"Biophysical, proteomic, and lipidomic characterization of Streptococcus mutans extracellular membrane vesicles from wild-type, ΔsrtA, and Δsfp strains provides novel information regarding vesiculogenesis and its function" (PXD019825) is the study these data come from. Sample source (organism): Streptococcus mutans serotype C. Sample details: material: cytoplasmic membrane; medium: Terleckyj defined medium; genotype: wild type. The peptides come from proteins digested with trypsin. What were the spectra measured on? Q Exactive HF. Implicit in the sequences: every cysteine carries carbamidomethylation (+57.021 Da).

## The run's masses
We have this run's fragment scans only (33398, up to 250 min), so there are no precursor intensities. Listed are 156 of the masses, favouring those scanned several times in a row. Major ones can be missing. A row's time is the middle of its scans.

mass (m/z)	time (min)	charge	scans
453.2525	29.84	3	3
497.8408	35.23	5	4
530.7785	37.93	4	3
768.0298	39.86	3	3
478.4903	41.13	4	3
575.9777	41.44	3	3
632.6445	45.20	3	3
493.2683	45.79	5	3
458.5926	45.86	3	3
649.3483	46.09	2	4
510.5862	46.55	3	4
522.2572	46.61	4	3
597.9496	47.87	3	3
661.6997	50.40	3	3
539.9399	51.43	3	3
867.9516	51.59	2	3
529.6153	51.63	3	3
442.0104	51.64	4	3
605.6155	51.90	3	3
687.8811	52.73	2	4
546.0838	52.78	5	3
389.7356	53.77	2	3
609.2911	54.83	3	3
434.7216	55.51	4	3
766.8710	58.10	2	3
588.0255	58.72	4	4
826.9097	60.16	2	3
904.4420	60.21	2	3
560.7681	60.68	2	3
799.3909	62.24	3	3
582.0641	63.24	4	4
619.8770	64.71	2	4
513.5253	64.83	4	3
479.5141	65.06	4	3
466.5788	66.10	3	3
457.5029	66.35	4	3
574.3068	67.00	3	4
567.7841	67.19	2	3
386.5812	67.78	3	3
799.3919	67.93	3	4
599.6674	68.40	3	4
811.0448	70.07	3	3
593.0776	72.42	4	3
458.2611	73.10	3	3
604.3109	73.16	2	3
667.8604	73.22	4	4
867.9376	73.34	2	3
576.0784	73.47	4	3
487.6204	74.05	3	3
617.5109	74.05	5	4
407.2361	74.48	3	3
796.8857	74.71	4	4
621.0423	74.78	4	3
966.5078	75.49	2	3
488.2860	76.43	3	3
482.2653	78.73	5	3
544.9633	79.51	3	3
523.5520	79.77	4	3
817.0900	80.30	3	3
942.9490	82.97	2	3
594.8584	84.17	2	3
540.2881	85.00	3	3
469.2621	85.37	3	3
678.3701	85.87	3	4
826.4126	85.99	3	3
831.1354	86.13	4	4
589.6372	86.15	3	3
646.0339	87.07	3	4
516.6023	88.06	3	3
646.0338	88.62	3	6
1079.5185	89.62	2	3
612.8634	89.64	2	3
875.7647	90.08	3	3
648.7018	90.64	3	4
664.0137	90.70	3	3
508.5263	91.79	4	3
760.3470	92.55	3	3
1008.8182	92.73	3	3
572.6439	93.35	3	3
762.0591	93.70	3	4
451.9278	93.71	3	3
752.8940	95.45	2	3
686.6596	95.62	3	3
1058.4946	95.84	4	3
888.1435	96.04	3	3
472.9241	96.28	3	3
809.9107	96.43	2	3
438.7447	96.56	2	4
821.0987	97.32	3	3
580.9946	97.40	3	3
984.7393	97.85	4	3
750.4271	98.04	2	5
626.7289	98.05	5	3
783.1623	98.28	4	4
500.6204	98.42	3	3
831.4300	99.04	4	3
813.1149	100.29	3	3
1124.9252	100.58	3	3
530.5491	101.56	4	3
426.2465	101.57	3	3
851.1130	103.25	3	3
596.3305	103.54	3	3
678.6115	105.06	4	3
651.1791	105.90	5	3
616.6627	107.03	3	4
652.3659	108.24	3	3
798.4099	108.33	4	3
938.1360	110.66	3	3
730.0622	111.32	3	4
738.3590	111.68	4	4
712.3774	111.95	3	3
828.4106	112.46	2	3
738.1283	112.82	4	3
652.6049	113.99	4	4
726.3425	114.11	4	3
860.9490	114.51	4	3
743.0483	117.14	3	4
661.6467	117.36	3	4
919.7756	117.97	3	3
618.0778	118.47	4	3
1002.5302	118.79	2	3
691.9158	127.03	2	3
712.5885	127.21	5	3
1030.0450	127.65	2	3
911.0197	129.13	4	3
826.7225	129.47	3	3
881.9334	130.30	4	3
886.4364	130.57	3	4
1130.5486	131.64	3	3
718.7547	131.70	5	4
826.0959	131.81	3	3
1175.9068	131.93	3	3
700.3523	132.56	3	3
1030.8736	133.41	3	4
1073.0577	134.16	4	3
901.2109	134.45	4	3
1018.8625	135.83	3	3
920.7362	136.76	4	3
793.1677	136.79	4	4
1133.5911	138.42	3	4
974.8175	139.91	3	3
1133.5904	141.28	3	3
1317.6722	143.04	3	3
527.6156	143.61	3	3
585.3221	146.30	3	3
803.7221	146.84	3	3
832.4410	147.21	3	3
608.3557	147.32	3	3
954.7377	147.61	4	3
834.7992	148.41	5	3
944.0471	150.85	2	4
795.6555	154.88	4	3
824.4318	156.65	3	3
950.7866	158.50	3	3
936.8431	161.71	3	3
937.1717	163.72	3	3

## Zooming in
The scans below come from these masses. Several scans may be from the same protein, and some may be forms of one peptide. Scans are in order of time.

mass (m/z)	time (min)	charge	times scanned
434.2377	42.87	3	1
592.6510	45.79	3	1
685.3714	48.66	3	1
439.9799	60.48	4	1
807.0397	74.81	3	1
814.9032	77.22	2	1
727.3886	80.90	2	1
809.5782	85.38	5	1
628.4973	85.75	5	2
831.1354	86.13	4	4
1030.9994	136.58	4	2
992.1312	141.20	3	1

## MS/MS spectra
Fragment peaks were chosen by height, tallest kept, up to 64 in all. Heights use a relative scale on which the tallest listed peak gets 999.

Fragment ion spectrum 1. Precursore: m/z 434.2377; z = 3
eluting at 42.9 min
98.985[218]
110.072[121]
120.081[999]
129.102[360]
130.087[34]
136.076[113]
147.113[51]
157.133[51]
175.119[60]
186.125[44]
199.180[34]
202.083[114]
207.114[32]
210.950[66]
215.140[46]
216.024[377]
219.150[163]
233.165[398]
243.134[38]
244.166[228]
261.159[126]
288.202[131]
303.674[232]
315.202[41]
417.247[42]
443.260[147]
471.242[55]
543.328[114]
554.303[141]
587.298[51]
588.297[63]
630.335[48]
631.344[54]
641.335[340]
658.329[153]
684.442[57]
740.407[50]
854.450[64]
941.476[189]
Ion assignments:
120.081 → imm F
233.165 → a(2)+
641.335 → y(5)+
941.476 → y(8)+
554.303 → y(4)+
288.202 → y(2)+
261.159 → b(2)+
110.072 → imm H
202.083 → SN internal
854.450 → y(7)+
175.119 → y(1)+
471.242 → y(8)++
740.407 → y(6)+
215.140 → EL-CO internal
417.247 → y(3)+
243.134 → EL internal
Sequence: LFVSNVSHELR
Confidence in the match: 99%
From: histidine kinase (vicK, A0AAX1K2Z0)

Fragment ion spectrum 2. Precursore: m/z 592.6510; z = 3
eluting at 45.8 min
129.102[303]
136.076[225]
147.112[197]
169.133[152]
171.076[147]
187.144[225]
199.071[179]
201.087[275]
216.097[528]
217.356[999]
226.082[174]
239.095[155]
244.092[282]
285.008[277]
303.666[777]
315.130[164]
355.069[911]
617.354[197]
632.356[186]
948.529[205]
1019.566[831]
Ion assignments:
1019.566 → y(10)+
216.097 → a(2)+
129.102 → y(1)-H2O+
244.092 → b(2)+
948.529 → y(9)+
617.354 → y(12)++
147.112 → y(1)+
632.356 → y(6)+
226.082 → b(2)-H2O+
315.130 → b(3)+
Sequence: NEAEVTIATSKGDITVK
Confidence in the match: 90%
From: Peptidyl-prolyl cis-trans isomerase (SMU_1631, Q8DSX6)

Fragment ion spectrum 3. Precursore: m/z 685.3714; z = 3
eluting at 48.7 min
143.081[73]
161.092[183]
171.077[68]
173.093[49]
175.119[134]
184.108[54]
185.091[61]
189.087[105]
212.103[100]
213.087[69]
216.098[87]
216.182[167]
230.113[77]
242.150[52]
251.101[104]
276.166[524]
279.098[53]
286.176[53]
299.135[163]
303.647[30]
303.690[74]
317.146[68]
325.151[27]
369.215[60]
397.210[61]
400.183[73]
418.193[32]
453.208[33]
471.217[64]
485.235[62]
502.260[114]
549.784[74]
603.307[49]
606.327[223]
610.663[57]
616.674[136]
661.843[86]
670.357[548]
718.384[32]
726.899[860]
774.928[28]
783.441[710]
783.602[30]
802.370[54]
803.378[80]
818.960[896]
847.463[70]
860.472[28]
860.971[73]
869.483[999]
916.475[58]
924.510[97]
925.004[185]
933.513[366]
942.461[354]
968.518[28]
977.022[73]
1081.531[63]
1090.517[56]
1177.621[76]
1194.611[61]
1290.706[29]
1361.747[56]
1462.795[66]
Ion assignments:
869.483 → y(15)++
818.960 → y(14)++
726.899 → y(12)++
783.441 → y(13)++
670.357 → y(11)++
276.166 → y(2)+
933.513 → y(16)++
942.461 → y(8)+
606.327 → y(10)++
925.004 → y(16)-NH3++
161.092 → a(2)+
299.135 → b(3)-H2O+
175.119 → y(1)+
502.260 → y(4)+
189.087 → b(2)+
212.103 → PN internal
924.510 → y(16)-H2O++
216.098 → SQ internal
661.843 → y(11)-NH3++
230.113 → QT internal
549.784 → y(9)++
977.022 → y(17)++
400.183 → b(4)-H2O+
860.971 → y(15)-NH3++
171.077 → b(2)-H2O+
317.146 → b(3)+
471.217 → b(5)-H2O+
1081.531 → y(9)-NH3+
485.235 → y(4)-NH3+
1194.611 → y(10)-NH3+
184.108 → PN-CO internal
286.176 → TAL internal
242.150 → LQ internal
603.307 → y(5)+
173.093 → TA internal
718.384 → y(12)-NH3++
418.193 → b(4)+
968.518 → y(17)-NH3++
774.928 → y(13)-NH3++
860.472 → y(15)-H2O++
Sequence: TSQTALLQLRPNQTPETR
Confidence in the match: 99%
From: Dipeptidase (SMU_1303c, Q8DTN0)

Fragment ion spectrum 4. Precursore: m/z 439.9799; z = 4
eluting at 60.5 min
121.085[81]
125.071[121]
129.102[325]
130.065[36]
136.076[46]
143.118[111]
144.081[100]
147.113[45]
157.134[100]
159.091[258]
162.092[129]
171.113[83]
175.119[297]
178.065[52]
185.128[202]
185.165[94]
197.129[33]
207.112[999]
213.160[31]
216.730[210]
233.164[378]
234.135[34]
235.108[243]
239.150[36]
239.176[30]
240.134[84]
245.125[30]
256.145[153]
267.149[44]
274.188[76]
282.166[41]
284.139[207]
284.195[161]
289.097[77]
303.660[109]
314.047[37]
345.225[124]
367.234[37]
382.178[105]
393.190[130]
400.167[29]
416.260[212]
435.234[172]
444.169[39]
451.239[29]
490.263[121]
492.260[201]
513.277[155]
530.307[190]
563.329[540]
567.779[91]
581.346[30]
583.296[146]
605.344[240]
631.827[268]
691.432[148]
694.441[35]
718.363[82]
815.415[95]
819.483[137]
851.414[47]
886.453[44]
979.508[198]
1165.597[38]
Ion assignments:
207.112 → a(2)+
563.329 → y(4)+
129.102 → y(1)-H2O+
631.827 → y(9)++
159.091 → imm W
235.108 → b(2)+
979.508 → y(7)+
691.432 → y(5)+
583.296 → y(8)++
819.483 → y(6)+
490.263 → y(7)++
382.178 → b(3)+
136.076 → imm Y
147.113 → y(1)+
282.166 → y(4)++
444.169 → PWC internal
1165.597 → y(8)+
Sequence: SFFIPWCQKPYRK
Confidence in the match: 99%
From: Dipeptidase (SMU_1303c, Q8DTN0)

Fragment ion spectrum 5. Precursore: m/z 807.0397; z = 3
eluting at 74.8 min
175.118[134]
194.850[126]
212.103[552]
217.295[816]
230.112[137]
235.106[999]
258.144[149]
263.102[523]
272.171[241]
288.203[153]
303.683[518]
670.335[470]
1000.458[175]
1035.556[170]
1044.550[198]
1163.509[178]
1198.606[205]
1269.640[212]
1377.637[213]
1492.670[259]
Ion assignments:
235.106 → a(2)+
212.103 → NP internal
263.102 → b(2)+
670.335 → y(5)+
1492.670 → y(12)+
272.171 → y(2)+
1377.637 → y(11)+
1163.509 → y(9)+
1000.458 → y(8)+
175.118 → y(1)+
Sequence: DFIADNHLDLTYSNEHFNPR selected as M+1
Confidence in the match: 70%
Also possible: DFIADN[+0.9840]HLDLTYSNEHFNPR - 20%
From: Dipeptidase (SMU_1303c, Q8DTN0)

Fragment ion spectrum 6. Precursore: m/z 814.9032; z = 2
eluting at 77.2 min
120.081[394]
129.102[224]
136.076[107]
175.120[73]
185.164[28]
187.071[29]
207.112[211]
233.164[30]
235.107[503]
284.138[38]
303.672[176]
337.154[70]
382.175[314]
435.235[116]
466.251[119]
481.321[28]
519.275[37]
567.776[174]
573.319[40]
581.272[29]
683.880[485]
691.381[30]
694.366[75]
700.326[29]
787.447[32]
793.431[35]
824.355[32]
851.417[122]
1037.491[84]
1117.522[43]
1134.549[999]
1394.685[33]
Against scan 4, the neutral mass is about 128.10 Da lighter. The peaks in common include scan 4's b(2)+ and b(3)+. Moved by the same mass, divided by the ion's charge: scan 4's y(4)+ to 435.235 (y(3)+ here), y(6)+ to 691.381 (y(5)+ here), y(7)+ to 851.417 (y(6)+ here), y(8)+ to 1037.491 (y(7)+ here), y(9)++ to 567.776 (y(8)++ here).
Ion assignments:
1134.549 → y(8)+
235.107 → b(2)+
120.081 → imm F
382.175 → b(3)+
207.112 → a(2)+
567.776 → y(8)++
851.417 → y(6)+
435.235 → y(3)+
136.076 → imm Y
1037.491 → y(7)+
175.120 → y(1)+
1117.522 → y(8)-NH3+
284.138 → PW internal
1394.685 → y(10)+
691.381 → y(5)+
700.326 → PWCQK internal
Sequence: SFFIPWCQKPYR
Confidence in the match: 99%
From: Dipeptidase (SMU_1303c, Q8DTN0)

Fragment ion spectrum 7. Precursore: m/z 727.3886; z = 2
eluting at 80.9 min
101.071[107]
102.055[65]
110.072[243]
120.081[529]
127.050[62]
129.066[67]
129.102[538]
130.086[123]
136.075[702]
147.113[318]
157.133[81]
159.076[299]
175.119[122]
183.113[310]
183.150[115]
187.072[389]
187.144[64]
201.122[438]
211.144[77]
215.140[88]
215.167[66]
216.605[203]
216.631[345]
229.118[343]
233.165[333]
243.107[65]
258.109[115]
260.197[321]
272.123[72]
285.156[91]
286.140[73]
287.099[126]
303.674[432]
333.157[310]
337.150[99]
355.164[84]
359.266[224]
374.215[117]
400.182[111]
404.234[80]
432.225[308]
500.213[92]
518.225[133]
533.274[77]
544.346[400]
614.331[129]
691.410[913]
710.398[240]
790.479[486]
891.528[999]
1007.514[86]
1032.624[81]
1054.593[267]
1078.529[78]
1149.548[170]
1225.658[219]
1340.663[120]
Ion assignments:
891.528 → y(8)+
691.410 → y(6)+
136.075 → imm Y
129.102 → y(1)-H2O+
120.081 → imm F
790.479 → y(7)+
201.122 → a(2)+
544.346 → y(5)+
229.118 → b(2)+
260.197 → y(2)+
147.113 → y(1)+
333.157 → FGQ internal
432.225 → VFGQ internal
1054.593 → y(9)+
359.266 → y(3)+
1225.658 → y(11)+
287.099 → DGN internal
130.086 → y(1)-NH3+
400.182 → b(4)+
101.071 → imm Q
285.156 → GQV internal
286.140 → b(3)+
Sequence: LDGNYTVFGQVIK
Confidence in the match: 99%
From: Peptidyl-prolyl cis-trans isomerase (SMU_1631, Q8DSX6)

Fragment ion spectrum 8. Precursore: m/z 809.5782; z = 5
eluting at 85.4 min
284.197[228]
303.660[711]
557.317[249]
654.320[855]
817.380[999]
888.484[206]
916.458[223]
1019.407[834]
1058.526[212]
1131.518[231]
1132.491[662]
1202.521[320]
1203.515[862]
Ion assignments:
817.380 → b(7)+
654.320 → b(6)+
284.197 → LGI internal
916.458 → b(8)+
1058.526 → y(8)+
Sequence: RVPDDAYVTNPNQLGIDHFEFNNPDDYRYSNDLK selected as M+2
Confidence in the match: 30%
Also possible: RVPDDAYVTNPN[+0.9840]QLGIDHFEFNNPDDYRYSNDLK selected as M+1 - 5%; RVPDDAYVTN[+0.9840]PNQLGIDHFEFNNPDDYRYSNDLK selected as M+1 - 5%; RVPDDAYVTNPNQLGIDHFEFN[+0.9840]NPDDYRYSNDLK selected as M+1 - 5%; none of these - 55%
From: Dipeptidase (SMU_1303c, Q8DTN0), if the peptide is right

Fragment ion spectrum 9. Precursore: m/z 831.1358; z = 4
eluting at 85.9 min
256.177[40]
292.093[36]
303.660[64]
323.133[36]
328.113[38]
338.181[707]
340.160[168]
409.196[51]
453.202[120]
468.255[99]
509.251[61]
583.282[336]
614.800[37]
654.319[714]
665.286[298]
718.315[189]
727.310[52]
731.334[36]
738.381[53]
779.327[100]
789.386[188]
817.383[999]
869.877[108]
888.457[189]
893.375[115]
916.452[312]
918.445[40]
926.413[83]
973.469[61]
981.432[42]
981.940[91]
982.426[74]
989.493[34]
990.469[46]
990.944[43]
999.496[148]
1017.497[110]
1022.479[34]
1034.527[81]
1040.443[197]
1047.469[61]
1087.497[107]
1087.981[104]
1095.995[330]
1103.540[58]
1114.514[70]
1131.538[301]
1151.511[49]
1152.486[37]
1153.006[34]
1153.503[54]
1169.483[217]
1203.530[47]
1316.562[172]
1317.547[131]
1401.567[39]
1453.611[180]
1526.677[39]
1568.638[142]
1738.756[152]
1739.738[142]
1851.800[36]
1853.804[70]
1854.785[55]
Ion assignments:
817.383 → b(7)+
654.319 → b(6)+
338.181 → y(2)+
583.282 → b(5)+
1095.995 → y(18)++
916.452 → b(8)+
1131.538 → b(10)+
665.286 → y(5)+
1169.483 → y(9)+
1040.443 → y(8)+
888.457 → a(8)+
789.386 → a(7)+
1453.611 → y(11)+
1316.562 → y(10)+
340.160 → PNQ internal
1738.756 → y(14)+
999.496 → b(9)-H2O+
1568.638 → y(12)+
453.202 → y(3)+
893.375 → y(7)+
1017.497 → b(9)+
869.877 → y(14)++
779.327 → y(6)+
468.255 → b(4)+
981.940 → y(16)-NH3++
926.413 → y(15)++
1114.514 → b(10)-NH3+
509.251 → b(9)++
1047.469 → y(17)++
1103.540 → a(10)+
1153.503 → y(19)++ 13C
727.310 → y(11)++
409.196 → b(7)++
1203.530 → y(20)++
981.432 → y(16)-H2O++
256.177 → b(2)+
328.113 → PDD internal
614.800 → b(11)++
1851.800 → y(15)+
1153.006 → y(19)++
Sequence: RVPDDAYVTNPNQLGIDHFEFNNPDDYR
Confidence in the match: 99%
From: Dipeptidase (SMU_1303c, Q8DTN0)

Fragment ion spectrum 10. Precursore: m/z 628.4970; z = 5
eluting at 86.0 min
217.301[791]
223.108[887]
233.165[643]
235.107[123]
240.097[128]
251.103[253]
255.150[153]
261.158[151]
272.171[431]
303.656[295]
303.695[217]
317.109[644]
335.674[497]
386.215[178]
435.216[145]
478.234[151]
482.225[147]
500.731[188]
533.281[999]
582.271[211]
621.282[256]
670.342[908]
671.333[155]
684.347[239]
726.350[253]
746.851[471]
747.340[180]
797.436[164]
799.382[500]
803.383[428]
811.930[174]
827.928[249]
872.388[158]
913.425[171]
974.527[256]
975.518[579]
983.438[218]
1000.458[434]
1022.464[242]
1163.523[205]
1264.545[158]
Ion assignments:
533.281 → y(4)+
670.342 → y(5)+
223.108 → a(2)+
317.109 → SND internal
233.165 → FI-CO internal
799.382 → y(6)+
335.674 → y(5)++
1000.458 → y(8)+
272.171 → y(2)+
803.383 → y(13)++
251.103 → b(2)+
983.438 → b(8)+
1163.523 → y(9)+
500.731 → y(8)++
386.215 → y(3)+
913.425 → y(7)+
261.158 → FI internal
Sequence: YSNDLKDFIADNHLDLTYSNEHFNPR
Confidence in the match: 90%
From: Dipeptidase (SMU_1303c, Q8DTN0)

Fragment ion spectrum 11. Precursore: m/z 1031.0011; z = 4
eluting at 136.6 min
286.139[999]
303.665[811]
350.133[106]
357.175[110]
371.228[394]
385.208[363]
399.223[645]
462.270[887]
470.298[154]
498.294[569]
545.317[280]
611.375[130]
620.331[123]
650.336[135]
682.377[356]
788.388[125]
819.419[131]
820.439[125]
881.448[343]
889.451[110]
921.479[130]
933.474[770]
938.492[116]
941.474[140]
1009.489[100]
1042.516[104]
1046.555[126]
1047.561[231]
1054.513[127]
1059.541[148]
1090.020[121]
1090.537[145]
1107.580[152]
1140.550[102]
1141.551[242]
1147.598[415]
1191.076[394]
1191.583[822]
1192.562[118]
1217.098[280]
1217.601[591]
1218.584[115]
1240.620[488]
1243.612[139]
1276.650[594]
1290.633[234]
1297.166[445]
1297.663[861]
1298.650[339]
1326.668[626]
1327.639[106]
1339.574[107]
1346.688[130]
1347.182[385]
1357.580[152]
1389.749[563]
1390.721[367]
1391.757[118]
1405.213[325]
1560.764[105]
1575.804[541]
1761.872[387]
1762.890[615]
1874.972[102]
Ion assignments:
286.139 → N[+0.9840]GI internal
933.474 → y(8)+
1762.890 → y(14)+ 13C
1276.650 → y(11)+
1217.601 → y(20)++ 13C
1389.749 → y(12)+
1575.804 → y(13)+
1147.598 → y(10)+
1761.872 → y(14)+
682.377 → y(5)+
881.448 → y(14)++
1217.098 → y(20)++
545.317 → y(4)+
1290.633 → y(21)++
1357.580 → b(12)+
1107.580 → y(18)-NH3++
1059.541 → y(17)++
1046.555 → y(9)+
788.388 → b(7)-H2O+
357.175 → INE internal
1339.574 → b(12)-H2O+
350.133 → EYG internal
1874.972 → y(15)+
Sequence: LLEEYGTYESN[+0.9840]GIAFSDINEIWWLETIGGHHWIAR
Confidence in the match: 70%
Also possible: LLEEYGTYESNGIAFSDINEIWWLETIGGHHWIAR selected as M+1 - 20%
From: Dipeptidase (SMU_1303c, Q8DTN0)

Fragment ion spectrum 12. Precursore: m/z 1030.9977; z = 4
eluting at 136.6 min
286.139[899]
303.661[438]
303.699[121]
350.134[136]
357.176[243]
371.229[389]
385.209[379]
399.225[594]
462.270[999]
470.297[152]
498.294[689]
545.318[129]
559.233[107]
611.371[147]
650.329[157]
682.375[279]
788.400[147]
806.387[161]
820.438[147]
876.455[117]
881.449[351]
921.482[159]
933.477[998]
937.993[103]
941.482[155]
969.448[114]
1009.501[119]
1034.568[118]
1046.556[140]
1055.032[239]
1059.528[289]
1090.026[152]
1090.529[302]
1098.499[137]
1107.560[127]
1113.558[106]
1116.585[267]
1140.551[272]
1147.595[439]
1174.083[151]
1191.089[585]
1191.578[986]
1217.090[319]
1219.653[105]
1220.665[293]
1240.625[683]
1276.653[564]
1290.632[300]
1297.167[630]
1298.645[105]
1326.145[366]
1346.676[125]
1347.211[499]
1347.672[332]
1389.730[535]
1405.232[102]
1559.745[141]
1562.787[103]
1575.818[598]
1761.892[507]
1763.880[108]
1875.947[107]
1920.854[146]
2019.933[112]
Ion assignments:
933.477 → y(8)+
286.139 → N[+0.9840]GI internal
1575.818 → y(13)+
1276.653 → y(11)+
1389.730 → y(12)+
1761.892 → y(14)+
1147.595 → y(10)+
1326.145 → y(22)++
881.449 → y(14)++
1217.090 → y(20)++
1290.632 → y(21)++
1059.528 → y(17)++
682.375 → y(5)+
357.176 → INE internal
806.387 → b(7)+
788.400 → y(13)++
1046.556 → y(9)+
1098.499 → b(9)+
350.134 → EYG internal
545.318 → y(4)+
1107.560 → y(18)-NH3++
876.455 → y(7)+
969.448 → b(8)+
937.993 → y(15)++
Sequence: LLEEYGTYESN[+0.9840]GIAFSDINEIWWLETIGGHHWIAR
Confidence in the match: 80%
Also possible: LLEEYGTYESNGIAFSDINEIWWLETIGGHHWIAR selected as M+1 - 10%
From: Dipeptidase (SMU_1303c, Q8DTN0)

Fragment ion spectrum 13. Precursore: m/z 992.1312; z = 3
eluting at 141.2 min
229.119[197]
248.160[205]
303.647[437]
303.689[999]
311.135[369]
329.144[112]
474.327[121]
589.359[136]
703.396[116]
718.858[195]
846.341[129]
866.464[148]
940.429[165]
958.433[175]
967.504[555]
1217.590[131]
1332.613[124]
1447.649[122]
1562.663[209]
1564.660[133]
Ion assignments:
967.504 → y(8)+
311.135 → b(3)-H2O+
1562.663 → y(13)+
248.160 → y(2)+
229.119 → LD internal
958.433 → b(8)+
940.429 → b(8)-H2O+
866.464 → y(7)+
589.359 → y(5)+
1217.590 → y(10)+
1332.613 → y(11)+
1447.649 → y(12)+
474.327 → y(4)+
703.396 → y(6)+
329.144 → b(3)+
Sequence: EQALECNILDILDDDSYTYNDLITK
Confidence in the match: 99%
From: histidine kinase (vicK, A0AAX1K2Z0)

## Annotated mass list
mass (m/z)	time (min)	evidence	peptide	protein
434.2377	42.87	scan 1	LFVSNVSHELR	vicK
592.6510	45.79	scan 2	NEAEVTIATSKGDITVK	Peptidyl-prolyl cis-trans isomerase (Q8DSX6)
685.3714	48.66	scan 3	TSQTALLQLRPNQTPETR	Dipeptidase (Q8DTN0)
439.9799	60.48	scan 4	SFFIPWCQKPYRK	Dipeptidase (Q8DTN0)
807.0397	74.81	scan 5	DFIADNHLDLTYSNEHFNPR selected as M+1 (uncertain)	Dipeptidase (Q8DTN0)
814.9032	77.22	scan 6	SFFIPWCQKPYR	Dipeptidase (Q8DTN0)
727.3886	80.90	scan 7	LDGNYTVFGQVIK	Peptidyl-prolyl cis-trans isomerase (Q8DSX6)
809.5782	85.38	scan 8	RVPDDAYVTNPNQLGIDHFEFNNPDDYRYSNDLK selected as M+2 (only a guess)	Dipeptidase (Q8DTN0), if the peptide is right
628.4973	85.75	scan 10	YSNDLKDFIADNHLDLTYSNEHFNPR	Dipeptidase (Q8DTN0)
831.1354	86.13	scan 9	RVPDDAYVTNPNQLGIDHFEFNNPDDYR	Dipeptidase (Q8DTN0)
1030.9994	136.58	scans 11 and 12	LLEEYGTYESN[+0.9840]GIAFSDINEIWWLETIGGHHWIAR (uncertain)	Dipeptidase (Q8DTN0)
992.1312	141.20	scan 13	EQALECNILDILDDDSYTYNDLITK	vicK

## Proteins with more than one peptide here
- Scans 1 and 13: 2 peptides of histidine kinase (vicK, A0AAX1K2Z0). These scans cover residues 132-156 and 210-220 of its 450 residues.
- Scans 2 and 7: 2 peptides of Peptidyl-prolyl cis-trans isomerase (SMU_1631, Q8DSX6). These scans cover residues 62-78 and 206-218 of its 258 residues.
- Scans 3, 4, 5, 6, 9, 10, 11 and 12: 7 peptides of Dipeptidase (SMU_1303c, Q8DTN0). These scans cover residues 141-229, 264-276 and 318-335 of its 466 residues. Scan 8 may belong here too.